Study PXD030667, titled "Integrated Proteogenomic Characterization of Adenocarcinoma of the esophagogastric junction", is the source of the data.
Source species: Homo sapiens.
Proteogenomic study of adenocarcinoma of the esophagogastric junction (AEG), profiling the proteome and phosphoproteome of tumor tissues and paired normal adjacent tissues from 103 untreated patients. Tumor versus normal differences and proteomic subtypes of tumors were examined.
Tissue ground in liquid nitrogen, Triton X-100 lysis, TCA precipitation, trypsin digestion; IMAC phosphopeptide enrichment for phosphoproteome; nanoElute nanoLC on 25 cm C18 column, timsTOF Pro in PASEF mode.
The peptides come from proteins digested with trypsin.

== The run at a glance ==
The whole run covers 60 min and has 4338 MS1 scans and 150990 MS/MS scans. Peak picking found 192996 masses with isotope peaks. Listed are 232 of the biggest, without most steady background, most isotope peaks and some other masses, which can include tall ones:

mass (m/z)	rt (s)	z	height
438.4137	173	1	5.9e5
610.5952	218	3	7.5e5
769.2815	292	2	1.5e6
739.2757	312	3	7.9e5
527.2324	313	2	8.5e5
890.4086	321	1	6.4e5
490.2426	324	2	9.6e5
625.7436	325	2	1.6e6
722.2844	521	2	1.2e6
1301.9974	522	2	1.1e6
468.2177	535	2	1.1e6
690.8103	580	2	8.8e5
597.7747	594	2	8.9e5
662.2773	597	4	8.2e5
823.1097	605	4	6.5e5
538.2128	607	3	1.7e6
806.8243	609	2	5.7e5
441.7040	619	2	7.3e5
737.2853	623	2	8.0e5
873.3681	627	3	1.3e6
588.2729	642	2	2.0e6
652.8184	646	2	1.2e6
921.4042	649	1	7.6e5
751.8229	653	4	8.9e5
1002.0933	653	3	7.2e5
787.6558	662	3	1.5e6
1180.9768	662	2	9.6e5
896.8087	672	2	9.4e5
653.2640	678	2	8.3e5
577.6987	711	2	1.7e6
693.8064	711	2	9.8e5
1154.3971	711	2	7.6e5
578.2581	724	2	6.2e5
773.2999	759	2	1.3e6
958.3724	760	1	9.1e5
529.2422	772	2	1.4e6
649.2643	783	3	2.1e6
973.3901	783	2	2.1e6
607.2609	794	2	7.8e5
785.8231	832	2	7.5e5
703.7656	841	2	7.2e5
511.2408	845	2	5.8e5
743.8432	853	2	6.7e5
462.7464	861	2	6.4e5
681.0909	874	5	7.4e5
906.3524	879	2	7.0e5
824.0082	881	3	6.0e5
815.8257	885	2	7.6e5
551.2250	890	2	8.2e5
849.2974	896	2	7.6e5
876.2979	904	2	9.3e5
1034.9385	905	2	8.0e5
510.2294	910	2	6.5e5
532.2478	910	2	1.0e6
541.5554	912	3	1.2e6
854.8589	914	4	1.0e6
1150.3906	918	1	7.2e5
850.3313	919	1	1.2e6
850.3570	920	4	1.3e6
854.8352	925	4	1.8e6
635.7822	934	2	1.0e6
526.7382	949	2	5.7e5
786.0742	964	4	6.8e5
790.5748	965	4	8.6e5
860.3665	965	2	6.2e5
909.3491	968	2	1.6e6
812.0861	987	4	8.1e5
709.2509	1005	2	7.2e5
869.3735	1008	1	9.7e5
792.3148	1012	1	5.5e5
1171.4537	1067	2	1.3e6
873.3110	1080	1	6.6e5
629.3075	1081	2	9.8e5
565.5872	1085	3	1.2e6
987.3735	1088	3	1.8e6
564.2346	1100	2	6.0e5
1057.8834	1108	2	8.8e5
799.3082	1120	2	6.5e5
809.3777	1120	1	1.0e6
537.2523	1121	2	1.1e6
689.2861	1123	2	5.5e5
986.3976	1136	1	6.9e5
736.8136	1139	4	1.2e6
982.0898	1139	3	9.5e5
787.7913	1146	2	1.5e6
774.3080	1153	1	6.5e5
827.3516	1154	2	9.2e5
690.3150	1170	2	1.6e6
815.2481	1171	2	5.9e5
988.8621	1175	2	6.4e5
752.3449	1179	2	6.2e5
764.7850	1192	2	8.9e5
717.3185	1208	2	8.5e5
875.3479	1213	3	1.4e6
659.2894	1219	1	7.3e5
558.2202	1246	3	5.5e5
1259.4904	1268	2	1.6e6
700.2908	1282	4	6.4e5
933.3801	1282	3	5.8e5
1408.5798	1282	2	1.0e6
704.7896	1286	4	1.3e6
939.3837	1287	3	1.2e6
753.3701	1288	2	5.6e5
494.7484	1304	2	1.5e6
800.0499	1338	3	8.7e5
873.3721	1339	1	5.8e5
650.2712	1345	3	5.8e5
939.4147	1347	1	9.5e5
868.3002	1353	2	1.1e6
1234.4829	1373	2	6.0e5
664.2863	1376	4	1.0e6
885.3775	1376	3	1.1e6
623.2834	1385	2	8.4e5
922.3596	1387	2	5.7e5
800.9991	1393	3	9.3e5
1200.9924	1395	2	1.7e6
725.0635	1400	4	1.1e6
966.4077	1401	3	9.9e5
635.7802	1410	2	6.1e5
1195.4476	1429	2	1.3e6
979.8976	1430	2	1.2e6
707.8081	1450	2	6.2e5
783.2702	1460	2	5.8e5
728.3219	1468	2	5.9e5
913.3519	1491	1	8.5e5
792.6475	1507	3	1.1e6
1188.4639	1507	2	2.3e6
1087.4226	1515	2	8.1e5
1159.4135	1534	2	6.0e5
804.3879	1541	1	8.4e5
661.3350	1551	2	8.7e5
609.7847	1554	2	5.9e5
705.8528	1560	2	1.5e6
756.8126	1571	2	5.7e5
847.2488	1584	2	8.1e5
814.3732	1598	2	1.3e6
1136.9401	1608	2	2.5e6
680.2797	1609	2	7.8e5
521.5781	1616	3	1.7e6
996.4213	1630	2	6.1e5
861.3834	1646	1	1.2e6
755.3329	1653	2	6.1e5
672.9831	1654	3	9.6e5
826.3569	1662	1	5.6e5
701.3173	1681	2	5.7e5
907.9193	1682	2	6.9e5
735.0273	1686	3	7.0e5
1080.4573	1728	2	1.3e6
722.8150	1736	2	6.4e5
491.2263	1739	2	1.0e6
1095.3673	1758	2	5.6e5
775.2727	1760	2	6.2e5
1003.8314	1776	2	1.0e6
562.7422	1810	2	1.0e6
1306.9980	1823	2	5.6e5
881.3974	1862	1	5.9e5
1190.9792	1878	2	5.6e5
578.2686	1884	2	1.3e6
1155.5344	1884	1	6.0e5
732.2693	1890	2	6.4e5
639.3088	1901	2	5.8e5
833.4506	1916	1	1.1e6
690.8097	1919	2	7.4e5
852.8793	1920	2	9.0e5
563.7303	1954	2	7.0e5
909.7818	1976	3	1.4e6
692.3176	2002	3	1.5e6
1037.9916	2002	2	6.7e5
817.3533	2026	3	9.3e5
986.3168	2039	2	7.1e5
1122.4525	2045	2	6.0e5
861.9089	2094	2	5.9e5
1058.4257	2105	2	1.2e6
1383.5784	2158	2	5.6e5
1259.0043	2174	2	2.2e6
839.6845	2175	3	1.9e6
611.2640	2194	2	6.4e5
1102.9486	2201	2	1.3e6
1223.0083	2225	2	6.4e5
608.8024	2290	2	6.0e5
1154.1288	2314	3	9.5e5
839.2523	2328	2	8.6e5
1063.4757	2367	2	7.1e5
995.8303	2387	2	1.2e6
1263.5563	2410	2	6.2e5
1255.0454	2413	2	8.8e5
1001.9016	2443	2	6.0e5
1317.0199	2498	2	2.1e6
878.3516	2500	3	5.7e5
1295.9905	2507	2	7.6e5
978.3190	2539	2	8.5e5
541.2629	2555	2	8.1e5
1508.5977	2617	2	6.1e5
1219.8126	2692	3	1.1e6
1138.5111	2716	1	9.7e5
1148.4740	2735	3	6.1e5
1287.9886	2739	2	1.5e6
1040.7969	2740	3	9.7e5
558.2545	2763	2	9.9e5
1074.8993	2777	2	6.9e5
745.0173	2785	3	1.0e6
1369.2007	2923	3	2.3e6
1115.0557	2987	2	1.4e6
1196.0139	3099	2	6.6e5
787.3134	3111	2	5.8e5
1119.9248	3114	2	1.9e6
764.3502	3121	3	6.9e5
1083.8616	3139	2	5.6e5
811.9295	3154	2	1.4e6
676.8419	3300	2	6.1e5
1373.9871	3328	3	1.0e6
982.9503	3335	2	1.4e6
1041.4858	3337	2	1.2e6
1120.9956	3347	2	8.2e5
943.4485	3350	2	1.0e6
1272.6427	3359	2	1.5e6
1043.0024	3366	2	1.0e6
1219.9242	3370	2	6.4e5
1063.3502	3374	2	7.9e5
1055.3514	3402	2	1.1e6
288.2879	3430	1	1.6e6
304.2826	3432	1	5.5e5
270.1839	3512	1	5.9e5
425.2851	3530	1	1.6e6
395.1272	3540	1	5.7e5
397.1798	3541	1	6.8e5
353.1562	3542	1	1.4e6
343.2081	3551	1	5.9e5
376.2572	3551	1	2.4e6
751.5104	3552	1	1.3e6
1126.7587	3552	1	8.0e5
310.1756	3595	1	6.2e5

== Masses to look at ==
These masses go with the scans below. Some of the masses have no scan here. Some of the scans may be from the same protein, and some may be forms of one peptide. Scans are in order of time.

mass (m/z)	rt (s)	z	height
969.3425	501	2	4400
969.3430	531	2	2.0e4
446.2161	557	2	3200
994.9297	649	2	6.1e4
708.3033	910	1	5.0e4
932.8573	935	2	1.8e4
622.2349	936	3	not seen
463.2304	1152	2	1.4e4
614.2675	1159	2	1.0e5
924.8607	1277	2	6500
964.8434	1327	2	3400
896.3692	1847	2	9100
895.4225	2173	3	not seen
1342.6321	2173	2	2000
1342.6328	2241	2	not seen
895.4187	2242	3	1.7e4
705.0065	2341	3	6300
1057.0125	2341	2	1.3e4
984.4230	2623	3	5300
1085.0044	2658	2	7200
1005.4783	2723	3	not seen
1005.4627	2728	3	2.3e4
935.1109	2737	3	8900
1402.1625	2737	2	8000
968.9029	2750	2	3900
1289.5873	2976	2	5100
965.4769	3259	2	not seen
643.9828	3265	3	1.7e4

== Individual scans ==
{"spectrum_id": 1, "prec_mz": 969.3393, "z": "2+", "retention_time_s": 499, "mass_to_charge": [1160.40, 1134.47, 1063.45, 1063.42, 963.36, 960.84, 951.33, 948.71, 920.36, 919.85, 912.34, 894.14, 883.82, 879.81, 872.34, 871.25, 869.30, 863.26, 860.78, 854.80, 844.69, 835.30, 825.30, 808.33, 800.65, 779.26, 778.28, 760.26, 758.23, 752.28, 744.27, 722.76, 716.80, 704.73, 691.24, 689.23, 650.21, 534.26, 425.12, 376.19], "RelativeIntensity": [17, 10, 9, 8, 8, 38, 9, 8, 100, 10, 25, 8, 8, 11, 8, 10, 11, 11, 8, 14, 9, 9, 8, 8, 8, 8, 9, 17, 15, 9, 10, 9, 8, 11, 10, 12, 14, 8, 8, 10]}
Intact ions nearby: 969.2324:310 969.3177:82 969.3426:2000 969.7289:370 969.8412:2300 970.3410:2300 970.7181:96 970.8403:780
Ion assignments: y4 (376.19); y6 (534.26); y8 (808.33); y12 (1160.40); y18(2+) (825.30); b8 (650.21); b10 (778.28); b11 (835.30); b13 (963.36); b9-H2O (689.23); b10-H2O (760.26); precursor-H3PO4(2+) (920.36); precursor-NH3(2+) (960.84)
Sequence: SGGSGGC[+57.0215]SGAGGAS[+79.9663]NC[+57.0215]GTGSGR
Assignment confidence: highly likely, 90%
Runners-up: none
Protein: Signal peptidase complex subunit 2 (SPCS2, Q15005)

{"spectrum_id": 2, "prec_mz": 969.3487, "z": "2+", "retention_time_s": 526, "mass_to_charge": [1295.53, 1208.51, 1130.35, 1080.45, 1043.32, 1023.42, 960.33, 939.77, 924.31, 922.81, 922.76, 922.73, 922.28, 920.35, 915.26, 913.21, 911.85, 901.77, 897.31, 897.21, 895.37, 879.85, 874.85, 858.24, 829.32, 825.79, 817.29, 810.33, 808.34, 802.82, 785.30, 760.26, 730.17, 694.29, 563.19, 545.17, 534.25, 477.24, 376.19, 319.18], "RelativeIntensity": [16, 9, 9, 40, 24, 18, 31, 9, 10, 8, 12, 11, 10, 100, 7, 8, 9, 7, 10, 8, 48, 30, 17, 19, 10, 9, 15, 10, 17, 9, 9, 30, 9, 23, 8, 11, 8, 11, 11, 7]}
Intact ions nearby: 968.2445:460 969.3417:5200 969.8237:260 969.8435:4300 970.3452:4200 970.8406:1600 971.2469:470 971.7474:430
Ion assignments: y3 (319.18); y4 (376.19); y5 (477.24); y7 (694.29); y8 (808.34); y9 (895.37); y11 (1023.42); y12 (1080.45); y14 (1208.51); y15 (1295.53); y18(2+) (785.30); y20(2+) (897.31); b8 (730.17); b10 (858.24); b11 (915.26); b13 (1043.32); b14 (1130.35); b7-H3PO4 (545.17); b10-H3PO4 (760.26); b11-H3PO4 (817.29); precursor-H3PO4(2+) (920.35); precursor-H2O(2+) (960.33)
Sequence: SGGS[+79.9663]GGC[+57.0215]SGAGGASNC[+57.0215]GTGSGR
Assignment confidence: more likely than not, 65%
Runners-up: S[+79.9663]GGSGGC[+57.0215]SGAGGASNC[+57.0215]GTGSGR (less likely, 20%); SGGSGGC[+57.0215]S[+79.9663]GAGGASNC[+57.0215]GTGSGR (less likely, 10%)
The peaks do not settle the modification site.
Protein: Signal peptidase complex subunit 2 (SPCS2, Q15005)

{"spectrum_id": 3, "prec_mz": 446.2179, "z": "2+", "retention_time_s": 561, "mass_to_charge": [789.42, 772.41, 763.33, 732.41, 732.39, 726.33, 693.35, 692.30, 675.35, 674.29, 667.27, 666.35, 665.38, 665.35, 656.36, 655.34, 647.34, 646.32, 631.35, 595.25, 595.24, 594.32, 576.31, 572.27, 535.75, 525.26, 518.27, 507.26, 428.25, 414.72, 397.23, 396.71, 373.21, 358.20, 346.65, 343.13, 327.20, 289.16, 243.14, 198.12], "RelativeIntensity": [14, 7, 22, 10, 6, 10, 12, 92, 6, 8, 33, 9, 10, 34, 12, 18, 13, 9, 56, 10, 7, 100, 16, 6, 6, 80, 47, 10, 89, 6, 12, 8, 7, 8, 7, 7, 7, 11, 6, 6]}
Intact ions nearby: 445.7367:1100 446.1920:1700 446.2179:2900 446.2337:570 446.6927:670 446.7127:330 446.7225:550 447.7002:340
Ion assignments: y4 (428.25); y5 (595.25); y6 (692.30); y6(2+) (346.65); y7 (763.33); y6-H3PO4 (594.32); y6-H2O (674.29); y7-H3PO4 (665.35); b7-H3PO4 (647.34); precursor-H3PO4(2+) (397.23)
Sequence: KAPS[+79.9663]PPSK
Assignment confidence: almost certain, 98%
Runners-up: none
Protein: Cordon-bleu protein-like 1 (COBLL1, Q53SF7)
Likely interfering peptide: TGTLTQNR (2+, m/z 445.74): y2 (289.16); y4 (518.27); y5 (631.35); y6 (732.39); y7 (789.42)

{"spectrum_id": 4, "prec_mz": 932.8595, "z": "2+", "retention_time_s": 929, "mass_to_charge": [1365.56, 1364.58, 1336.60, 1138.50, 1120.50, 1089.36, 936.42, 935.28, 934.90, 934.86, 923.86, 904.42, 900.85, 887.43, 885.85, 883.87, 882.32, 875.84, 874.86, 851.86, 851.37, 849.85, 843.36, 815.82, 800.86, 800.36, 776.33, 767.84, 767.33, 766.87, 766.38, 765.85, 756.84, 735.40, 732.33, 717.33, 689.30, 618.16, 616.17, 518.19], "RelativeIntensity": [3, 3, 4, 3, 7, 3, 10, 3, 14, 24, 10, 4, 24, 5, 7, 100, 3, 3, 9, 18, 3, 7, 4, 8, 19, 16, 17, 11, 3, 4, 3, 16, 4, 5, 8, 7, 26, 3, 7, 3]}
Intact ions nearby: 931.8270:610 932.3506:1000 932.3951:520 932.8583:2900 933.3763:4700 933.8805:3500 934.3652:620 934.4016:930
Ion assignments: y6 (689.30); y7 (776.33); y8 (904.42); y10 (1120.50); y12 (1364.58); y13(2+) (732.33); y14(2+) (815.82); b5 (616.17); b9 (1089.36); b5-H3PO4 (518.19); precursor-H3PO4(2+) (883.87); precursor-CH4SO(2+) (900.85); precursor-H2O(2+) (923.86)
Sequence: SM[+15.9949]S[+79.9663]VDETDKSPC[+57.0215]EAGR
Assignment confidence: more likely than not, 80%
Runners-up: S[+79.9663]M[+15.9949]SVDETDKSPC[+57.0215]EAGR (less likely, 20%)
The peaks do not settle the modification site.
Protein: Cordon-bleu protein-like 1 (COBLL1, Q53SF7)

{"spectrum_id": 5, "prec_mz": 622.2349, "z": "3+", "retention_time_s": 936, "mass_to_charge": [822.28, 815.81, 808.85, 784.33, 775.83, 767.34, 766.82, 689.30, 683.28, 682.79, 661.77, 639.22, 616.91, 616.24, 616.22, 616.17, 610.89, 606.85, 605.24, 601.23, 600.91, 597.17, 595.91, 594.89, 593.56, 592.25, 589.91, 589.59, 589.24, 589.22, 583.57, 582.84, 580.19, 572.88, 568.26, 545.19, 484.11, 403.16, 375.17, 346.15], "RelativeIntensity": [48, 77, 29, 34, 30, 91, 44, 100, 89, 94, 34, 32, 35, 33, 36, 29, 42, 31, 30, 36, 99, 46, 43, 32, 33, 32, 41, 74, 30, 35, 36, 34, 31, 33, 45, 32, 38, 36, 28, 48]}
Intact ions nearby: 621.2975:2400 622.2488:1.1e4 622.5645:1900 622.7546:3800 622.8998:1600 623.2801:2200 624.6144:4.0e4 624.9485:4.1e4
Ion assignments: y5 (592.25); y6 (689.30); y12(2+) (682.79); y14(2+) (775.83); b5 (616.17); b9(2+) (545.19); y14-H2O(2+) (766.82); y14-NH3(2+) (767.34); b4-H3PO4 (403.16); b10-NH3(2+) (580.19); precursor-H3PO4(3+) (589.59); precursor-H2O(3+) (616.24)
Sequence: S[+79.9663]M[+15.9949]SVDETDKSPC[+57.0215]EAGR
Assignment confidence: less likely, 35%
Runners-up: SM[+15.9949]SVDETDKS[+79.9663]PC[+57.0215]EAGR (less likely, 30%); SM[+15.9949]S[+79.9663]VDETDKSPC[+57.0215]EAGR (less likely, 20%)
The peaks do not settle the modification site.
Protein: Cordon-bleu protein-like 1 (COBLL1, Q53SF7)

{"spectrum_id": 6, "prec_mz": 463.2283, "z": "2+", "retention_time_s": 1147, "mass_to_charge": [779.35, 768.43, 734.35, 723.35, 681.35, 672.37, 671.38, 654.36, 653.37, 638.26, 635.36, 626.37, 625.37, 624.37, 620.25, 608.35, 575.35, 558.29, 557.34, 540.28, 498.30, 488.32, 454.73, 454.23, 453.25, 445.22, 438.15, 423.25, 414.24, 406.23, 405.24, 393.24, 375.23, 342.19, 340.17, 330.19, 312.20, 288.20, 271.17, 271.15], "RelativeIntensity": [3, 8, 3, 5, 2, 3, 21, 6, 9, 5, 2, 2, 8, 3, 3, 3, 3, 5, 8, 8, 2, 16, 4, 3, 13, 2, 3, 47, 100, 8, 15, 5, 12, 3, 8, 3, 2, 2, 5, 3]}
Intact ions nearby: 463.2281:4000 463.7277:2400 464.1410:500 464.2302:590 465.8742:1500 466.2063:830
Ion assignments: y2 (288.20); y3 (375.23); y4 (488.32); b2 (271.15); b3 (438.15); b5 (638.26); y2-NH3 (271.17); y5-H3PO4 (557.34); y6-H3PO4 (671.38); b3-H3PO4 (340.17); b4-H3PO4 (453.25); b5-H3PO4 (540.28); b5-H2O (620.25); b6-H3PO4 (653.37); precursor-H3PO4(2+) (414.24); precursor-H2O(2+) (454.23)
Sequence: RNS[+79.9663]ISLR
Assignment confidence: more likely than not, 80%
Runners-up: RNS[+79.9663]LSLR (less likely, 15%)
Mass alone cannot separate the I and L versions.
Protein: 1-phosphatidylinositol 4,5-bisphosphate phosphodiesterase gamma-2 (PLCG2, P16885) (or a close relative)

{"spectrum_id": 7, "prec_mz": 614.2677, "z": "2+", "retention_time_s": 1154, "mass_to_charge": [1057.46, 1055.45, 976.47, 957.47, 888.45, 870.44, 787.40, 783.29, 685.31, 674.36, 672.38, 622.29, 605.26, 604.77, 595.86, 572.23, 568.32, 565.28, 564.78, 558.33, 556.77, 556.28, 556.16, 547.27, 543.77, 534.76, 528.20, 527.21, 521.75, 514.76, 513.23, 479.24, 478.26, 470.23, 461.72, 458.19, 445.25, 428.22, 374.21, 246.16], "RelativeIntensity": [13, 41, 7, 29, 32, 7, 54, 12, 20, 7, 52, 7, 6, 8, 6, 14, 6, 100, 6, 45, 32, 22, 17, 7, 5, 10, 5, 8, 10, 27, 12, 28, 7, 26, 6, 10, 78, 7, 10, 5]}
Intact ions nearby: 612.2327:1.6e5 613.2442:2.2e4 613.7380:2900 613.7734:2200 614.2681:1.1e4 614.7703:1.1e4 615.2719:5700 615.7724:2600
Ion assignments: none made
Sequence: no confident match

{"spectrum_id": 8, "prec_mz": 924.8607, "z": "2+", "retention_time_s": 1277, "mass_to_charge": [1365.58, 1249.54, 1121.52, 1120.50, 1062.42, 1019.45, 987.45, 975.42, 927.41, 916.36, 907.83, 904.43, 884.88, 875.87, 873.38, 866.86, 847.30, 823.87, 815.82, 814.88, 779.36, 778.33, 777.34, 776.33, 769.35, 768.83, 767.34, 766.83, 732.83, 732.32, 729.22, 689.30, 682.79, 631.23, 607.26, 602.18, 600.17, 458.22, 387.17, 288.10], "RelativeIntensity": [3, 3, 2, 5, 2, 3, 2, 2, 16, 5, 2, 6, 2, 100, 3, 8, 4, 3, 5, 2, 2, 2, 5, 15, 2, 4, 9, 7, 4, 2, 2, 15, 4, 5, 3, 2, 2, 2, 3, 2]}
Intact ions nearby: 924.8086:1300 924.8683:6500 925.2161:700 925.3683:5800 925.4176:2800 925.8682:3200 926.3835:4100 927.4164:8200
Ion assignments: y6 (689.30); y7 (776.33); y8 (904.43); y9 (1019.45); y10 (1120.50); y11 (1249.54); y12(2+) (682.79); y13(2+) (732.32); y14(2+) (815.82); b5 (600.17); b6 (729.22); y14-H3PO4(2+) (766.83); b3-H3PO4 (288.10); b4-H3PO4 (387.17); b6-H3PO4 (631.23); b8-H3PO4 (847.30); b9-H3PO4 (975.42); b10-H3PO4 (1062.42); precursor-H3PO4(2+) (875.87); precursor-NH3(2+) (916.36); y14-H3PO4(2+) M+1 (767.34)
Sequence: SMS[+79.9663]VDETDKSPC[+57.0215]EAGR
Assignment confidence: almost certain, 99%
Runners-up: none
Protein: Cordon-bleu protein-like 1 (COBLL1, Q53SF7)

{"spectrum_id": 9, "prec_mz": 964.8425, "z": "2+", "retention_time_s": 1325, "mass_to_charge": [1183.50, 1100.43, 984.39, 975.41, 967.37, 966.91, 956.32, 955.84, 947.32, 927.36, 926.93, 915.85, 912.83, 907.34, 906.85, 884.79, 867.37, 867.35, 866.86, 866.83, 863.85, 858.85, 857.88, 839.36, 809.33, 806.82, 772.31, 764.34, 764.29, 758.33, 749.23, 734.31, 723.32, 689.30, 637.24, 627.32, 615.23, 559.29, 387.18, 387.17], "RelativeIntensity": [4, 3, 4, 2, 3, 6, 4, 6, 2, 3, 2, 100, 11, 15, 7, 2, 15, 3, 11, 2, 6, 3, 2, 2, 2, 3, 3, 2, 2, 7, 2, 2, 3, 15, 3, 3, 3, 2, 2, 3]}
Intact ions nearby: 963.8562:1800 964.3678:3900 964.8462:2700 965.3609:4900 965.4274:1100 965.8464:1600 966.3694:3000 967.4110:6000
Relative to scan 8, this peptide measures about 79.96 Da heavier. The peaks in common include scan 8's y6. Moved by the same mass, divided by the ion's charge: scan 8's y8 to 984.39, y13(2+) to 772.31.
Ion assignments: y6 (689.30); y8 (984.39); y13(2+) (772.31); b12(2+) (749.23); y7-H3PO4 (758.33); y8-NH3 (967.37); y13-H3PO4(2+) (723.32); y14-H3PO4(2+) (806.82); b4-H3PO4 (387.17); b9-H3PO4 (975.41); precursor-H3PO4(2+) (915.85); precursor-H2O(2+) (955.84); precursor-NH3(2+) (956.32)
Sequence: SMS[+79.9663]VDETDKS[+79.9663]PC[+57.0215]EAGR
Assignment confidence: more likely than not, 75%
Runners-up: S[+79.9663]MSVDETDKS[+79.9663]PC[+57.0215]EAGR (less likely, 15%)
The peaks do not settle the modification site.
Protein: Cordon-bleu protein-like 1 (COBLL1, Q53SF7)

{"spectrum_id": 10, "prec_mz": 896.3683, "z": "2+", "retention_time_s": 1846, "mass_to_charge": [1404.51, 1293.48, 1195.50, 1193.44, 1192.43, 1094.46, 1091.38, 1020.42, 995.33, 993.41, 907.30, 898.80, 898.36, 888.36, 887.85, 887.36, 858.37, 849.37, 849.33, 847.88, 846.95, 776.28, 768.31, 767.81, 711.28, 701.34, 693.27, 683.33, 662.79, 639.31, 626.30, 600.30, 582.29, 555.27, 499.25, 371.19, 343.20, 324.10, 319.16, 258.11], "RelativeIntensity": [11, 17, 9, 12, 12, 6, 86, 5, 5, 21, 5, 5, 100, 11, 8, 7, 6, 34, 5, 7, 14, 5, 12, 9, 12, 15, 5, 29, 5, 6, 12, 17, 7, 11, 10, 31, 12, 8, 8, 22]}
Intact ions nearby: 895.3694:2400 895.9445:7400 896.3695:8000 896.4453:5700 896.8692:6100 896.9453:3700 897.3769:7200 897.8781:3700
Ion assignments: y3 (319.16); y7 (907.30); y9 (1091.38); y10 (1192.43); y11 (1293.48); y12(2+) (711.28); y13(2+) (767.81); b3 (258.11); b4 (371.19); b5 (499.25); b6 (600.30); b7 (701.34); y9-H3PO4 (993.41); y10-H3PO4 (1094.46); y11-H3PO4 (1195.50); y12-NH3 (1404.51); b6-H2O (582.29); b7-H2O (683.33); a4 (343.20); precursor-H2O(2+) (887.36); precursor-NH3(2+) (887.85); y13(2+) M+1 (768.31); y10 M+1 (1193.44)
Sequence: DAAIQTTPSC[+57.0215]NS[+79.9663]FDGK
Assignment confidence: more likely than not, 80%
Runners-up: DAAIQTTPS[+79.9663]C[+57.0215]NSFDGK (less likely, 5%)
The peaks do not settle the modification site.
Protein: Cordon-bleu protein-like 1 (COBLL1, Q53SF7)

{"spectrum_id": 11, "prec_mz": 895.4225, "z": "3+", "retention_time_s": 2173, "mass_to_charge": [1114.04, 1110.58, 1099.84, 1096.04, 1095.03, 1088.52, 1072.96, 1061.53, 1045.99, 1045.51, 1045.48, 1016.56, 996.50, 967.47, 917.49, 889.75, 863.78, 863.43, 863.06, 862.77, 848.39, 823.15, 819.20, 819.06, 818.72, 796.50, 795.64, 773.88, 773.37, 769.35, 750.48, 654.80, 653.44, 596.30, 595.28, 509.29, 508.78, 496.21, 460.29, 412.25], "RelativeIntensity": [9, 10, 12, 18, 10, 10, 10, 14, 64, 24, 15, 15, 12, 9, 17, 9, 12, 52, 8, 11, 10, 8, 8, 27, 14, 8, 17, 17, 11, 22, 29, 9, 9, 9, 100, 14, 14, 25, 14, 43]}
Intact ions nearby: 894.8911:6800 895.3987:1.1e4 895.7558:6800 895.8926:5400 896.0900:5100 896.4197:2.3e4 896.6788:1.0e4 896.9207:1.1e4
Ion assignments: y4 (412.25); y6 (653.44); y7 (750.48); y8 (917.49); y9 (1016.56); y9(2+) (508.78); y14(2+) (773.37); y20(2+) (1045.51); y21(2+) (1095.03); y23(3+) (818.72); b4 (496.21); b5 (595.28); b15(2+) (769.35); b20(2+) (1072.96); y20-H3PO4(2+) (996.50); b8-H2O (848.39); precursor-H3PO4(3+) (862.77); precursor-NH3(3+) (889.75); y14(2+) M+1 (773.88); y23(3+) M+1 (819.06)
Sequence: TEHQVPSSVSSPDDAMVS[+79.9663]PLKPAPK
Assignment confidence: highly likely, 90%
Runners-up: none
Protein: Cordon-bleu protein-like 1 (COBLL1, Q53SF7)

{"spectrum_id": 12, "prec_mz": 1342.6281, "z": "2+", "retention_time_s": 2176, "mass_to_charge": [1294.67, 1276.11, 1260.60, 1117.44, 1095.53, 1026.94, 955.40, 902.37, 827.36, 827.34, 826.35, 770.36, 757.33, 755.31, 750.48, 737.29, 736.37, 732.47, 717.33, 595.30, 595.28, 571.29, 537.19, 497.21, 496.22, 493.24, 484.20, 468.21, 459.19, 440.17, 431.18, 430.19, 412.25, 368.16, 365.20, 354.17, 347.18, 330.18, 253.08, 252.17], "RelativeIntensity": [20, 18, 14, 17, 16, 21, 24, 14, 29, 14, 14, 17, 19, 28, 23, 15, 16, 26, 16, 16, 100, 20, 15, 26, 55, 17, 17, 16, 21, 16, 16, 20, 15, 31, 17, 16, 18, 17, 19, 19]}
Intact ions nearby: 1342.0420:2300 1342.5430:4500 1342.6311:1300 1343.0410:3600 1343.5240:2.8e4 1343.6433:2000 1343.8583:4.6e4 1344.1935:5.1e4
Ion assignments: y4 (412.25); y7 (750.48); b3 (368.16); b4 (496.22); b5 (595.28); b16-NH3(2+) (826.35)
Sequence: TEHQVPSSVSSPDDAMVS[+79.9663]PLKPAPK
Assignment confidence: about even, 40%
Runners-up: TEHQVPSSVSS[+79.9663]PDDAMVSPLKPAPK (less likely, 5%)
The peaks do not settle the modification site.
Protein: Cordon-bleu protein-like 1 (COBLL1, Q53SF7), if the peptide is right

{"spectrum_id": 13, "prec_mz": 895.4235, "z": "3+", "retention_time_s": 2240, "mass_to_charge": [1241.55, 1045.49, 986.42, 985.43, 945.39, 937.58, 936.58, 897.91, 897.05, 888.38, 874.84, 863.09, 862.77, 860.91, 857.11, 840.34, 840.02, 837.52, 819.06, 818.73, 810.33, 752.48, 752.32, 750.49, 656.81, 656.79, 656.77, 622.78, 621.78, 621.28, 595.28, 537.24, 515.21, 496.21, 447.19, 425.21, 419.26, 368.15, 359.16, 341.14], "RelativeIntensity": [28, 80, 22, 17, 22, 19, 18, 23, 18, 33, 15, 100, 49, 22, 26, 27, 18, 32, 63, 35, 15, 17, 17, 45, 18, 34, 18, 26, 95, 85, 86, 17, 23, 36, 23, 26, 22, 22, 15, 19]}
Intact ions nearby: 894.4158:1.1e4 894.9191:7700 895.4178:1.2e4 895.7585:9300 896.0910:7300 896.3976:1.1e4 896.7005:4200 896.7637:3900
Ion assignments: y7 (750.49); y8 (837.52); y8(2+) (419.26); y9 (936.58); y20(2+) (1045.49); y23(3+) (818.73); b3 (368.15); b4 (496.21); b5 (595.28); b16(2+) (874.84); precursor-H3PO4(3+) (862.77); y23(3+) M+1 (819.06); y9 M+1 (937.58)
Sequence: TEHQVPSSVSS[+79.9663]PDDAMVSPLKPAPK
Assignment confidence: about even, 40%
Runners-up: TEHQVPSSVS[+79.9663]SPDDAMVSPLKPAPK (less likely, 25%); TEHQVPSS[+79.9663]VSSPDDAMVSPLKPAPK (less likely, 15%); TEHQVPS[+79.9663]SVSSPDDAMVSPLKPAPK (less likely, 10%)
The peaks do not settle the modification site.
Protein: Cordon-bleu protein-like 1 (COBLL1, Q53SF7)

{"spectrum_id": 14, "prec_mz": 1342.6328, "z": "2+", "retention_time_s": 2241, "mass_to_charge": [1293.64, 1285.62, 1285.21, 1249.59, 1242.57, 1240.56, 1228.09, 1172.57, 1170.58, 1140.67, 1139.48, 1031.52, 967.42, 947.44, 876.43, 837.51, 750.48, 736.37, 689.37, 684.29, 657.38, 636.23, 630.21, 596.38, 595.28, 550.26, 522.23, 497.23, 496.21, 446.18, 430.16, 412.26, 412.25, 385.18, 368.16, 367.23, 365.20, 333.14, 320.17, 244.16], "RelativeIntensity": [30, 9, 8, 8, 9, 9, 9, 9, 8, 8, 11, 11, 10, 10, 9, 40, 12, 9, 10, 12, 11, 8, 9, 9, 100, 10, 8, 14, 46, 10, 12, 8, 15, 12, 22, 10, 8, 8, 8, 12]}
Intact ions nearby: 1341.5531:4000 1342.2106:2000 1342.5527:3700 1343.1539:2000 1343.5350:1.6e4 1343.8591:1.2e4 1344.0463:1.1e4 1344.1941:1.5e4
Ion assignments: y2 (244.16); y4 (412.25); y7 (750.48); y8 (837.51); b3 (368.16); b4 (496.21); b5 (595.28); b9-H2O (947.44); b19-H3PO4(2+) (967.42); precursor-H3PO4(2+) (1293.64)
Sequence: TEHQVPSSVSS[+79.9663]PDDAMVSPLKPAPK
Assignment confidence: less likely, 30%
Runners-up: TEHQVPS[+79.9663]SVSSPDDAMVSPLKPAPK (less likely, 20%); TEHQVPSS[+79.9663]VSSPDDAMVSPLKPAPK (less likely, 20%); TEHQVPSSVS[+79.9663]SPDDAMVSPLKPAPK (less likely, 15%)
The peaks do not settle the modification site.
Protein: Cordon-bleu protein-like 1 (COBLL1, Q53SF7)

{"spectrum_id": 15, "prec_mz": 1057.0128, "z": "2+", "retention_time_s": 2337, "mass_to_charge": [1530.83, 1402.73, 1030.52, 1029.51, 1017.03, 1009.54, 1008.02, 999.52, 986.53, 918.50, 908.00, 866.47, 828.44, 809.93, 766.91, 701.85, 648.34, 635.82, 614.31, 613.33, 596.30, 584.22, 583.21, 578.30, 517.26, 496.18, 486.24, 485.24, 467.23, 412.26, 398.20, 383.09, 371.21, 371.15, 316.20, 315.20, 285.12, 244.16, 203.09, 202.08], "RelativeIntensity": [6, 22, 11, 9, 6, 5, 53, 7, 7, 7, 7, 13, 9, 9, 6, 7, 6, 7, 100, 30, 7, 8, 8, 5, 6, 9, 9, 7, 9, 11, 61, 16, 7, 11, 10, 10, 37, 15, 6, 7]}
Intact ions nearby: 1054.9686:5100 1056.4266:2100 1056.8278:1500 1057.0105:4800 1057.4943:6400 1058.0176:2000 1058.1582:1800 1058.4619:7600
Ion assignments: y2 (244.16); y3 (315.20); y5 (517.26); y6 (614.31); y8 (828.44); y10 (1029.51); y13 (1402.73); y13(2+) (701.85); y14 (1530.83); b2 (202.08); b3 (383.09); b4 (496.18); b5 (583.21); y6-H2O (596.30); b3-H3PO4 (285.12); b4-H3PO4 (398.20); b5-H3PO4 (485.24); b6-H3PO4 (613.33); b9-H3PO4 (986.53); precursor-H3PO4(2+) (1008.02); internal PSDA (371.15); y10 M+1 (1030.52)
Sequence: SNT[+79.9663]ISKPYISNTLPSDAPK
Assignment confidence: about even, 60%
Runners-up: S[+79.9663]NTISKPYISNTLPSDAPK (about even, 40%)
The peaks do not settle the modification site.
Protein: Cordon-bleu protein-like 1 (COBLL1, Q53SF7)

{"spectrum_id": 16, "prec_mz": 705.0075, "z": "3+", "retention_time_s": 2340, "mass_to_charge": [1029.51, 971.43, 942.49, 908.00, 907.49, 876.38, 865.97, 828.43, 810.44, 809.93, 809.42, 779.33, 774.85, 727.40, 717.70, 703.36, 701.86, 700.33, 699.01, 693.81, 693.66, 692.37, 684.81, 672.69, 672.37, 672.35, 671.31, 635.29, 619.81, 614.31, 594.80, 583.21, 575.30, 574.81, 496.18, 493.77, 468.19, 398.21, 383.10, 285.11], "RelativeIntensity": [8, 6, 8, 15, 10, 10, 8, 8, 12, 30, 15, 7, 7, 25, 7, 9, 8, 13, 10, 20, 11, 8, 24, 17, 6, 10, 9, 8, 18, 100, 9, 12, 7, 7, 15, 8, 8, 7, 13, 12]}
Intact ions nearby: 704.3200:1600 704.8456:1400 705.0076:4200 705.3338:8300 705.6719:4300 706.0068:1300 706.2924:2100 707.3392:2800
Ion assignments: y6 (614.31); y7 (727.40); y8 (828.43); y9 (942.49); y10 (1029.51); y13(2+) (701.86); y15(2+) (809.42); y16(2+) (865.97); b3 (383.10); b4 (496.18); b5 (583.21); b8 (971.43); b12(2+) (693.81); y8-H2O (810.44); y17-H2O(2+) (907.49); y17-NH3(2+) (908.00); b3-H3PO4 (285.11); b4-H3PO4 (398.21); b9-H3PO4(2+) (493.77); b12-H2O(2+) (684.81); precursor-H3PO4(3+) (672.35); precursor-H2O(3+) (699.01); precursor-H3PO4(3+) M+1 (672.69)
Sequence: S[+79.9663]NTISKPYISNTLPSDAPK
Assignment confidence: about even, 60%
Runners-up: SNT[+79.9663]ISKPYISNTLPSDAPK (less likely, 35%)
The peaks do not settle the modification site.
Protein: Cordon-bleu protein-like 1 (COBLL1, Q53SF7)

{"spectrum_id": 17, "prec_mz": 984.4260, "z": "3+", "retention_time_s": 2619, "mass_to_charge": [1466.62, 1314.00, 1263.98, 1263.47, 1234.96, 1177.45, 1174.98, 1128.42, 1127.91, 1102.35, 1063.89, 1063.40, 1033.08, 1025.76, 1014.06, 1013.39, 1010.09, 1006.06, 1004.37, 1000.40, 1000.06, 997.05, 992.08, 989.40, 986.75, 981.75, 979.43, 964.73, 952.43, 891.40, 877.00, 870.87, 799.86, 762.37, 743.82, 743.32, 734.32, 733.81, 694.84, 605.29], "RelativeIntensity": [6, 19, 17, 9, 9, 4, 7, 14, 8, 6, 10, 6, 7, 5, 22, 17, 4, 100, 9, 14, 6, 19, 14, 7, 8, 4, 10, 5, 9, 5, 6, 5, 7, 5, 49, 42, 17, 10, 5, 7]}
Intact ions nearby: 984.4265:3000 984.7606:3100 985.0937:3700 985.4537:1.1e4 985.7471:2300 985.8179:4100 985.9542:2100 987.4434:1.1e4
Ion assignments: y13(2+) (743.32); y14(2+) (799.86); b13 (1466.62); b13(2+) (733.81); y13-H2O(2+) (734.32); y13(2+) M+1 (743.82)
Sequence: ENNSAHNEQNSQIPTPTDGPS[+79.9663]FTVMR
Assignment confidence: less likely, 30%
Runners-up: ENNSAHNEQNSQIPTPTDGPSFT[+79.9663]VMR (less likely, 10%); ENNSAHNEQNSQIPT[+79.9663]PTDGPSFTVMR (less likely, 10%); ENNSAHNEQNSQIPTPT[+79.9663]DGPSFTVMR (less likely, 5%)
The peaks do not settle the modification site.
Protein: Cordon-bleu protein-like 1 (COBLL1, Q53SF7), if the peptide is right

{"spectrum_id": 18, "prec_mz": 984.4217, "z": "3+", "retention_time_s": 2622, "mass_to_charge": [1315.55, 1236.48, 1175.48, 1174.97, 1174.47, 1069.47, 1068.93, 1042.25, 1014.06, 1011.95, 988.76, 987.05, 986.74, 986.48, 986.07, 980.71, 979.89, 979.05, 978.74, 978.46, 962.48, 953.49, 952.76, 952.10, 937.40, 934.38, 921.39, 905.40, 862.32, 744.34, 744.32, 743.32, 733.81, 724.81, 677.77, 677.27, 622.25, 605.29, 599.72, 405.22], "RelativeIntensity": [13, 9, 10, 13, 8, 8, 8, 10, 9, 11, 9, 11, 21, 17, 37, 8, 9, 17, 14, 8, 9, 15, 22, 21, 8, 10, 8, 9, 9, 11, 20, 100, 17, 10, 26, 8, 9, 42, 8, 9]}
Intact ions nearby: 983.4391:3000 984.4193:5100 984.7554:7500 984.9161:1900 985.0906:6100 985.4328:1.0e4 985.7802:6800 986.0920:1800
Ion assignments: y3 (405.22); y13(2+) (743.32); b12(2+) (677.27); b13(2+) (733.81); b13-H2O(2+) (724.81); precursor-NH3(3+) (978.74)
Sequence: ENNSAHNEQNSQIPTPTDGPS[+79.9663]FTVMR
Assignment confidence: less likely, 35%
Runners-up: ENNSAHNEQNSQIPT[+79.9663]PTDGPSFTVMR (less likely, 10%); ENNSAHNEQNSQIPTPTDGPSFT[+79.9663]VMR (less likely, 10%); ENNSAHNEQNSQIPTPT[+79.9663]DGPSFTVMR (less likely, 5%)
The peaks do not settle the modification site.
Protein: Cordon-bleu protein-like 1 (COBLL1, Q53SF7), if the peptide is right

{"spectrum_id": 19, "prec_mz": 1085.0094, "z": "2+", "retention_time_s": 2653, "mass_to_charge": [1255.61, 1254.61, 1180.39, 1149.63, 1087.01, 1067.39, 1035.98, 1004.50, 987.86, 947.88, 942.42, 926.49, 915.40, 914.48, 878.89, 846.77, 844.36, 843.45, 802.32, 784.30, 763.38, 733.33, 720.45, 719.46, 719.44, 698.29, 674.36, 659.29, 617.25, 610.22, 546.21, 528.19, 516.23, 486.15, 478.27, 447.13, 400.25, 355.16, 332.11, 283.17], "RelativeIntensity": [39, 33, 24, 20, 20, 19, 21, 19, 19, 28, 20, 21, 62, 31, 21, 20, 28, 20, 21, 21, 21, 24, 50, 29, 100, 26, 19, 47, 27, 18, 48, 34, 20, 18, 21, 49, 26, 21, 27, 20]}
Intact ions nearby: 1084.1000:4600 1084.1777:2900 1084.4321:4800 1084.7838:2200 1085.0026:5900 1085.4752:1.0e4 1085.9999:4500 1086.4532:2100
Ion assignments: y7 (719.44); y12 (1254.61); b3 (332.11); b4 (447.13); b5 (546.21); b6 (659.29); b8 (844.36); b9 (915.40); b5-H2O (528.19); b7-H2O (698.29); y12 M+1 (1255.61)
Sequence: TDDDVIGQAPAEAS[+79.9663]PPPIAPK
Assignment confidence: more likely than not, 80%
Runners-up: none
Protein: Cordon-bleu protein-like 1 (COBLL1, Q53SF7), if the peptide is right

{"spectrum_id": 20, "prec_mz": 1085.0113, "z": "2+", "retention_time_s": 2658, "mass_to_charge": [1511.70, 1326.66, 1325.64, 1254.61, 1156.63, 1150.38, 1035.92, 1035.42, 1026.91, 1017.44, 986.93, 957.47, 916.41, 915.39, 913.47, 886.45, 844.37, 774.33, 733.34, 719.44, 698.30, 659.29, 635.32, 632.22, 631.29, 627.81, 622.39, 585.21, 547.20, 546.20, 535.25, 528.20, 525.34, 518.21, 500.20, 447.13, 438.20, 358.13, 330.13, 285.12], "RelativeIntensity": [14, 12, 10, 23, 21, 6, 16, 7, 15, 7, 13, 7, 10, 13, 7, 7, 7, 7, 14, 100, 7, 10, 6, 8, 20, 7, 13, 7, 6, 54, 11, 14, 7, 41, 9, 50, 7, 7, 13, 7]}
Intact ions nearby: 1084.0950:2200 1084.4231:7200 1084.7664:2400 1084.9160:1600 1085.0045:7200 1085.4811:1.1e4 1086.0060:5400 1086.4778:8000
Ion assignments: y5 (525.34); y6 (622.39); y7 (719.44); y9 (957.47); y12 (1254.61); y12(2+) (627.81); y13 (1325.64); b4 (447.13); b5 (546.20); b6 (659.29); b8 (844.37); y10-NH3(2+) (535.25); y12-H3PO4 (1156.63); b5-H2O (528.20); b7-H2O (698.30); a5 (518.21); a6 (631.29); internal DDV (330.13); y13 M+1 (1326.66)
Sequence: TDDDVIGQAPAEAS[+79.9663]PPPIAPK
Assignment confidence: almost certain, 99%
Runners-up: none
Protein: Cordon-bleu protein-like 1 (COBLL1, Q53SF7)

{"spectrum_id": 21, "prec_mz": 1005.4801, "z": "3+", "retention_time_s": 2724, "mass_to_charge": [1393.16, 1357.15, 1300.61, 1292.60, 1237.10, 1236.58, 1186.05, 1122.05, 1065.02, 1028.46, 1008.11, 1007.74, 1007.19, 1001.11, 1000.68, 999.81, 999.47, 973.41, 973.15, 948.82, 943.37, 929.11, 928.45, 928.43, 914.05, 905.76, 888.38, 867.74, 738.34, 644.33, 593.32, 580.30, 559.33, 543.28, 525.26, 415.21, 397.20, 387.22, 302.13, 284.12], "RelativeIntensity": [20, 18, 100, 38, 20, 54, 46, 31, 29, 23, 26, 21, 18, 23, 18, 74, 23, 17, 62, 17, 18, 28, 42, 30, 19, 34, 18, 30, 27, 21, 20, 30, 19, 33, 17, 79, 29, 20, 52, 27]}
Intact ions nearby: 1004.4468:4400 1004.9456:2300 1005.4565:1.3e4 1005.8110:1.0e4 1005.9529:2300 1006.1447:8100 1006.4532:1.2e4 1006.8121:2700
Ion assignments: y10(2+) (559.33); y16(2+) (928.45); y21(2+) (1186.05); y22(2+) (1236.58); y23(2+) (1300.61); y24(2+) (1357.15); b3 (302.13); b4 (415.21); b5 (543.28); b6 (644.33); b8 (888.38); b25(2+) (1393.16); b3-H2O (284.12); b4-H2O (397.20); b5-H2O (525.26); b10-H2O (1028.46); a4 (387.22); precursor-H2O(3+) (999.47); precursor-NH3(3+) (999.81)
Sequence: ETAIQTEDSAISES[+79.9663]PEEPLPNLKPKPN
Assignment confidence: more likely than not, 75%
Runners-up: ETAIQTEDSAIS[+79.9663]ESPEEPLPNLKPKPN (less likely, 10%)
The peaks do not settle the modification site.
Protein: Cordon-bleu protein-like 1 (COBLL1, Q53SF7)

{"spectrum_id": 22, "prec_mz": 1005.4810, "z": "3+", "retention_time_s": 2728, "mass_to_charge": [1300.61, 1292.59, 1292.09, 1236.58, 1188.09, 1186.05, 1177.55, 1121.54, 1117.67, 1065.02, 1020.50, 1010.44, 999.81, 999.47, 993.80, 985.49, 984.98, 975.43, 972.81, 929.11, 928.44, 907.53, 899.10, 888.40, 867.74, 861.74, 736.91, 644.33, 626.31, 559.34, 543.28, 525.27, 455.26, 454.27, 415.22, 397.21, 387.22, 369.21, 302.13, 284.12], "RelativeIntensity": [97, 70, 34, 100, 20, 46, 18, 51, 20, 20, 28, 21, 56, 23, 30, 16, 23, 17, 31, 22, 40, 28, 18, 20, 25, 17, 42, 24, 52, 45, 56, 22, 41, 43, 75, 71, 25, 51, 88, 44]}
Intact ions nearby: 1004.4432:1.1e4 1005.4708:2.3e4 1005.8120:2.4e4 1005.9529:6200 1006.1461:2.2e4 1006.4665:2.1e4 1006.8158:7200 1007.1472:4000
Ion assignments: y4 (455.26); y8 (907.53); y8(2+) (454.27); y10 (1117.67); y10(2+) (559.34); y13(2+) (736.91); y16(2+) (928.44); y17(2+) (984.98); y18(2+) (1020.50); y20(2+) (1121.54); y21(2+) (1186.05); y22(2+) (1236.58); y23(2+) (1300.61); b3 (302.13); b4 (415.22); b5 (543.28); b6 (644.33); b8 (888.40); b9 (975.43); y21-NH3(2+) (1177.55); y23-NH3(2+) (1292.09); b3-H2O (284.12); b4-H2O (397.21); b5-H2O (525.27); b6-H2O (626.31); a4 (387.22); precursor-H3PO4(3+) (972.81); precursor-H2O(3+) (999.47); precursor-NH3(3+) (999.81); y23-NH3(2+) M+1 (1292.59)
Sequence: ETAIQTEDSAISES[+79.9663]PEEPLPNLKPKPN
Assignment confidence: more likely than not, 75%
Runners-up: ETAIQTEDSAIS[+79.9663]ESPEEPLPNLKPKPN (less likely, 20%)
The peaks do not settle the modification site.
Protein: Cordon-bleu protein-like 1 (COBLL1, Q53SF7)

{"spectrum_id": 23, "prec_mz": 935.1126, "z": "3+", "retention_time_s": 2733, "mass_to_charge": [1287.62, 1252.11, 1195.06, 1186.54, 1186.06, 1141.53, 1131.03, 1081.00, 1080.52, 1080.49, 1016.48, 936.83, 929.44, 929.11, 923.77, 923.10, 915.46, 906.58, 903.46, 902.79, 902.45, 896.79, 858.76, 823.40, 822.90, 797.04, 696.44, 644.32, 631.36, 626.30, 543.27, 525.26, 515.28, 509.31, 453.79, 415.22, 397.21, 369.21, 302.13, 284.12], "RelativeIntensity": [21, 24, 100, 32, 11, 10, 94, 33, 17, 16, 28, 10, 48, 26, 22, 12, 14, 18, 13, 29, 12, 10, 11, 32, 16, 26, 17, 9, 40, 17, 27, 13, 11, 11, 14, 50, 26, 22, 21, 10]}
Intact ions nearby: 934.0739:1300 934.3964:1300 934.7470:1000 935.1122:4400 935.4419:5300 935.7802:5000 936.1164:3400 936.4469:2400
Ion assignments: y6 (696.44); y8 (906.58); y8(2+) (453.79); y11(2+) (631.36); y14(2+) (822.90); y19(2+) (1080.52); y20(2+) (1131.03); y21(2+) (1195.06); b3 (302.13); b4 (415.22); b5 (543.27); b6 (644.32); y9-H2O(2+) (509.31); y21-H2O(2+) (1186.06); y21-NH3(2+) (1186.54); b3-H2O (284.12); b4-H2O (397.21); b5-H2O (525.26); b6-H2O (626.30); b11-H2O (1141.53); a5 (515.28); precursor-H3PO4(3+) (902.45); precursor-H2O(3+) (929.11); precursor-NH3(3+) (929.44); precursor-H3PO4(3+) M+1 (902.79)
Sequence: ETAIQTEDSAISES[+79.9663]PEEPLPNLKPK
Assignment confidence: more likely than not, 70%
Runners-up: ETAIQTEDSAIS[+79.9663]ESPEEPLPNLKPK (less likely, 15%)
The peaks do not settle the modification site.
Protein: Cordon-bleu protein-like 1 (COBLL1, Q53SF7)

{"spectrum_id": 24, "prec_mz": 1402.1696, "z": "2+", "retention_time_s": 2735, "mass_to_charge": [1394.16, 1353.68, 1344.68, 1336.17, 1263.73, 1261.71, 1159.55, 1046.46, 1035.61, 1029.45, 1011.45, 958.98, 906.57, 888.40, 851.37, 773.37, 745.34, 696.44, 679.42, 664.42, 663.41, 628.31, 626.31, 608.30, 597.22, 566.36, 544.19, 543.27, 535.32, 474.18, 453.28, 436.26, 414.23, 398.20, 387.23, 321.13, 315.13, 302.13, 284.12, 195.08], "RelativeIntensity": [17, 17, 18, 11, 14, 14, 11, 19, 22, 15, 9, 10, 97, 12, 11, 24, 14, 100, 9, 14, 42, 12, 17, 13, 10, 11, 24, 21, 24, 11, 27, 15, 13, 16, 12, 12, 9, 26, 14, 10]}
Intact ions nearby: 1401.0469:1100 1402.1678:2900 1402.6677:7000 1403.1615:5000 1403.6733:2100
Ion assignments: y6 (696.44); y8 (906.57); y9 (1035.61); y11 (1261.71); b3 (302.13); b5 (543.27); b7 (773.37); b8 (888.40); b10 (1046.46); b11 (1159.55); y6-NH3 (679.42); b3-H2O (284.12); b6-H2O (626.31); internal PNLK (453.28); internal QTED (474.18); internal PLPNL (535.32)
Sequence: ETAIQTEDSAISES[+79.9663]PEEPLPNLKPK
Assignment confidence: more likely than not, 70%
Runners-up: ETAIQTEDSAIS[+79.9663]ESPEEPLPNLKPK (less likely, 15%)
The peaks do not settle the modification site.
Protein: Cordon-bleu protein-like 1 (COBLL1, Q53SF7)

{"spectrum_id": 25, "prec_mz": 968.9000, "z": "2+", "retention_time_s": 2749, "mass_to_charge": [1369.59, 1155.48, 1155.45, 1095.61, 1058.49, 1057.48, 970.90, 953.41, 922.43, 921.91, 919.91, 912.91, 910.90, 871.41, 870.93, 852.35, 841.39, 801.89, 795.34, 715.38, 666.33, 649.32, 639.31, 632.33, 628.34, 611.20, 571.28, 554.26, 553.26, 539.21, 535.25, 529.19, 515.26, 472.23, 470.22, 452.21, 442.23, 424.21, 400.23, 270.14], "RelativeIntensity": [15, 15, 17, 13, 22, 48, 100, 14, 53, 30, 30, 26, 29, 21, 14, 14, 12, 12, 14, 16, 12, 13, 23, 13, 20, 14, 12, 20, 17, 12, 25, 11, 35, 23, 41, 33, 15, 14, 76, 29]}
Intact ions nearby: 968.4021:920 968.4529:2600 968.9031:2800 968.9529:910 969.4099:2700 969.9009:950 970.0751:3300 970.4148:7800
Ion assignments: y3 (400.23); y4 (515.26); y5 (628.34); y6 (795.34); y7 (852.35); y8 (953.41); y10 (1155.48); y12 (1369.59); y10-H3PO4 (1057.48); b3-H3PO4 (270.14); b5-H3PO4 (470.22); b6-H3PO4 (571.28); precursor-H3PO4(2+) (919.91)
Sequence: S[+79.9663]SLAETLDSTGS[+79.9663]LDPQR
Assignment confidence: about even, 45%
Runners-up: S[+79.9663]SLAETLDST[+79.9663]GSLDPQR (less likely, 15%); SS[+79.9663]LAETLDSTGS[+79.9663]LDPQR (less likely, 15%); S[+79.9663]SLAETLDS[+79.9663]TGSLDPQR (less likely, 10%)
The peaks do not settle the modification site.
Protein: Solute carrier family 23 member 2 (SLC23A2, Q9UGH3)

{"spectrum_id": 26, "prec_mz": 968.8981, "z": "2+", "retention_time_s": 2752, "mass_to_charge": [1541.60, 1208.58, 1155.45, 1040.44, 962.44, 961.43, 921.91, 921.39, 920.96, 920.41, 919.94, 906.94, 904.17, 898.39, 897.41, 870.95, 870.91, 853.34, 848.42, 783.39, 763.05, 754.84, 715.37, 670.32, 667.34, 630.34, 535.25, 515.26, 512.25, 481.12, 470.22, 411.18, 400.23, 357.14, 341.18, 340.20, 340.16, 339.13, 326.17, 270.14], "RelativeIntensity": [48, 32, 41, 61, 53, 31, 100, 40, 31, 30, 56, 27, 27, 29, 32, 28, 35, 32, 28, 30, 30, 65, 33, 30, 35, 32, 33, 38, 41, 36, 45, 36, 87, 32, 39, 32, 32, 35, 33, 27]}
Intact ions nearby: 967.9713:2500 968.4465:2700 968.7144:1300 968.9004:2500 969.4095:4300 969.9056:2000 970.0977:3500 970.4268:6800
Ion assignments: y3 (400.23); y4 (515.26); y6 (715.37); y9 (1040.44); y10 (1155.45); b3-H3PO4 (270.14); b4-H3PO4 (341.18); b5-H3PO4 (470.22); internal LDP (326.17)
Sequence: S[+79.9663]SLAETLDS[+79.9663]TGSLDPQR
Assignment confidence: less likely, 30%
Runners-up: S[+79.9663]SLAETLDST[+79.9663]GSLDPQR (less likely, 25%); SS[+79.9663]LAETLDS[+79.9663]TGSLDPQR (less likely, 15%); SS[+79.9663]LAETLDST[+79.9663]GSLDPQR (less likely, 10%)
The peaks do not settle the modification site.
Protein: Solute carrier family 23 member 2 (SLC23A2, Q9UGH3)

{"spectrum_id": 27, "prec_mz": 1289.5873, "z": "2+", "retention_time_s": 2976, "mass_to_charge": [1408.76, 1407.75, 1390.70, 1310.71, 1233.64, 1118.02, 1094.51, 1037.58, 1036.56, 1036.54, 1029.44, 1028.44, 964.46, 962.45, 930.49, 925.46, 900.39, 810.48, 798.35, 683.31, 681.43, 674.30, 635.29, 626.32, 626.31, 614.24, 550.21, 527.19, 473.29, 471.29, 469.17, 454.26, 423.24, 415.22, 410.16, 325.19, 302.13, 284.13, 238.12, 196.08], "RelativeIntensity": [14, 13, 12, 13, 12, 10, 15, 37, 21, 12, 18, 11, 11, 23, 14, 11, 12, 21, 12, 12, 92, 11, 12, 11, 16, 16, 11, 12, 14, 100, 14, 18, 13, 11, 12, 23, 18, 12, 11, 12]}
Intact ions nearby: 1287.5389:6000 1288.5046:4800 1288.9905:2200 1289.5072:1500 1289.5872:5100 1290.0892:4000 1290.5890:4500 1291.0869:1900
Ion assignments: y4 (471.29); y6 (681.43); y9 (1036.56); b3 (302.13); b4 (415.22); y4-NH3 (454.26); b6-H2O (626.31); b10-H2O (1028.44); b10-NH3 (1029.44); internal LPN (325.19)
Sequence: ETAIQTEDSAISES[+79.9663]PEEPLPNLK
Assignment confidence: more likely than not, 65%
Runners-up: ETAIQTEDSAIS[+79.9663]ESPEEPLPNLK (less likely, 20%)
The peaks do not settle the modification site.
Protein: Cordon-bleu protein-like 1 (COBLL1, Q53SF7)

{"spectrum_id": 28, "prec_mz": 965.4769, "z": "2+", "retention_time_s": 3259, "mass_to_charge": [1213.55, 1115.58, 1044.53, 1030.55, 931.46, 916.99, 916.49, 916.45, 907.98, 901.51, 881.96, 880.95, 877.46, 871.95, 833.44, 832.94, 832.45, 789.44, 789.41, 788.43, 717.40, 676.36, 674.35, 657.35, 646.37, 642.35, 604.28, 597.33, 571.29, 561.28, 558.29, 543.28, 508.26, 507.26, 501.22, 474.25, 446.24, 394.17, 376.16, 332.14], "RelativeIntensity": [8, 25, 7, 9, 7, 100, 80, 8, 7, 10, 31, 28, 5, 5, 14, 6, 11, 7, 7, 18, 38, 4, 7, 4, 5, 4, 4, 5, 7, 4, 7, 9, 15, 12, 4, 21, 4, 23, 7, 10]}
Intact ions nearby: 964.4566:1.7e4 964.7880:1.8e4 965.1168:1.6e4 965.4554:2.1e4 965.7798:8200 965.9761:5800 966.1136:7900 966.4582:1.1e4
Ion assignments: y3 (394.17); y4 (507.26); y6 (717.40); y7 (788.43); y8 (901.51); y9 (1030.55); b11 (1213.55); y3-H2O (376.16); b5-H3PO4 (474.25); b6-H3PO4 (561.28); b7-H3PO4 (674.35); b9-H3PO4 (931.46); b10-H3PO4 (1044.53); b11-H3PO4 (1115.58); b11-H3PO4(2+) (558.29); precursor-H3PO4(2+) (916.49); internal PIIC[+57.0215]S (571.29); precursor-H3PO4(2+) M+1 (916.99)
Sequence: VS[+79.9663]PHASLQELAPIIC[+57.0215]SK
Assignment confidence: highly likely, 90%
Runners-up: VSPHAS[+79.9663]LQELAPIIC[+57.0215]SK (less likely, 10%)
The peaks do not settle the modification site.
Protein: Cordon-bleu protein-like 1 (COBLL1, Q53SF7)

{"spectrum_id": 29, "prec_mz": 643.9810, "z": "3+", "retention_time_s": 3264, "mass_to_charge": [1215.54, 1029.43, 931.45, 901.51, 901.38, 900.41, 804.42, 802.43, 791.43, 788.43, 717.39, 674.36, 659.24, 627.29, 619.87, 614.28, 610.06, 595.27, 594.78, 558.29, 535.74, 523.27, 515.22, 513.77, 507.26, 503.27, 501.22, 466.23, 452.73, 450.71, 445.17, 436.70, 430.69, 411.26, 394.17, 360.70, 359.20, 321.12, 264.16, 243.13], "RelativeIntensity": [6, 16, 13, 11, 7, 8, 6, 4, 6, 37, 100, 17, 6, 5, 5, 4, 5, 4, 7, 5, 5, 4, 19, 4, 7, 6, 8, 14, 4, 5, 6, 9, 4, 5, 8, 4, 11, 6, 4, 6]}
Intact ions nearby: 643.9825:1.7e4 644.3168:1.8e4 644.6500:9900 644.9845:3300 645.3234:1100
The same neutral mass as scan 28, at another charge and at about the same time. The peaks in common include that scan's y3, y4, y6, y7 and y8.
Ion assignments: y3 (394.17); y4 (507.26); y6 (717.39); y6(2+) (359.20); y7 (788.43); y8 (901.51); b6 (659.24); b8 (900.41); b8(2+) (450.71); b9 (1029.43); b9(2+) (515.22); b6-H2O(2+) (321.12); b7-H3PO4 (674.36); b8-H3PO4 (802.43); b9-H3PO4 (931.45); b9-H3PO4(2+) (466.23); b11-H3PO4(2+) (558.29)
Sequence: VS[+79.9663]PHASLQELAPIIC[+57.0215]SK
Assignment confidence: more likely than not, 75%
Runners-up: VSPHAS[+79.9663]LQELAPIIC[+57.0215]SK (less likely, 25%)
The peaks do not settle the modification site.
Protein: Cordon-bleu protein-like 1 (COBLL1, Q53SF7)

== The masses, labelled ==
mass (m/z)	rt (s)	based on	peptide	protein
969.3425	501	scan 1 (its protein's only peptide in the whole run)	SGGSGGC[+57.0215]SGAGGAS[+79.9663]NC[+57.0215]GTGSGR	SPCS2 (rests on one peptide)
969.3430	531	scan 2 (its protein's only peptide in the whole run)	SGGS[+79.9663]GGC[+57.0215]SGAGGASNC[+57.0215]GTGSGR (site uncertain)	SPCS2 (rests on one peptide)
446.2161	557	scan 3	KAPS[+79.9663]PPSK	COBLL1
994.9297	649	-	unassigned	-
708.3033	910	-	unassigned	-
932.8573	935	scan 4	SM[+15.9949]S[+79.9663]VDETDKSPC[+57.0215]EAGR (site uncertain)	COBLL1
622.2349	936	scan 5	S[+79.9663]M[+15.9949]SVDETDKSPC[+57.0215]EAGR (site uncertain)	COBLL1
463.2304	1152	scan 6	RNS[+79.9663]ISLR (I or L uncertain)	PLCG2 (or a close relative)
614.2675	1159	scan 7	unassigned	-
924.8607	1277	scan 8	SMS[+79.9663]VDETDKSPC[+57.0215]EAGR	COBLL1
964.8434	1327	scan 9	SMS[+79.9663]VDETDKS[+79.9663]PC[+57.0215]EAGR (site uncertain)	COBLL1
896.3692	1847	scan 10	DAAIQTTPSC[+57.0215]NS[+79.9663]FDGK (site uncertain)	COBLL1
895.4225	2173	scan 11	TEHQVPSSVSSPDDAMVS[+79.9663]PLKPAPK	COBLL1
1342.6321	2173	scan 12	TEHQVPSSVSSPDDAMVS[+79.9663]PLKPAPK (only a guess)	COBLL1, if the peptide is right
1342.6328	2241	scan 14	TEHQVPSSVSS[+79.9663]PDDAMVSPLKPAPK (site uncertain)	COBLL1
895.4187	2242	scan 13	TEHQVPSSVSS[+79.9663]PDDAMVSPLKPAPK (site uncertain)	COBLL1
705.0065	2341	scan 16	S[+79.9663]NTISKPYISNTLPSDAPK (site uncertain)	COBLL1
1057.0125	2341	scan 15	SNT[+79.9663]ISKPYISNTLPSDAPK (site uncertain)	COBLL1
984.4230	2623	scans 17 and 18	ENNSAHNEQNSQIPTPTDGPS[+79.9663]FTVMR (only a guess)	COBLL1, if the peptide is right
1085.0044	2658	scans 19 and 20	TDDDVIGQAPAEAS[+79.9663]PPPIAPK	COBLL1
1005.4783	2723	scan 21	ETAIQTEDSAISES[+79.9663]PEEPLPNLKPKPN (site uncertain)	COBLL1
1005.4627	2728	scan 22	ETAIQTEDSAISES[+79.9663]PEEPLPNLKPKPN (site uncertain)	COBLL1
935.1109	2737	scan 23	ETAIQTEDSAISES[+79.9663]PEEPLPNLKPK (site uncertain)	COBLL1
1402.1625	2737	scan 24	ETAIQTEDSAISES[+79.9663]PEEPLPNLKPK (site uncertain)	COBLL1
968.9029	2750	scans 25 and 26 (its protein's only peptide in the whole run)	S[+79.9663]SLAETLDSTGS[+79.9663]LDPQR (site uncertain)	SLC23A2 (rests on one peptide)
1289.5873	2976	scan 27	ETAIQTEDSAISES[+79.9663]PEEPLPNLK (site uncertain)	COBLL1
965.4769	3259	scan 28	VS[+79.9663]PHASLQELAPIIC[+57.0215]SK (site uncertain)	COBLL1
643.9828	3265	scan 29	VS[+79.9663]PHASLQELAPIIC[+57.0215]SK (site uncertain)	COBLL1

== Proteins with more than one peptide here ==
- Scans 3, 4, 5, 8, 9, 10, 11, 13, 14, 15, 16, 20, 21, 22, 23, 24, 27, 28 and 29: 10 peptides of Cordon-bleu protein-like 1 (COBLL1, Q53SF7). These scans cover residues 163-179, 273-291, 324-339, 363-370, 601-616, 775-801, 804-828 and 934-954 of its 1128 residues. Scans 12, 17, 18 and 19 may belong here too.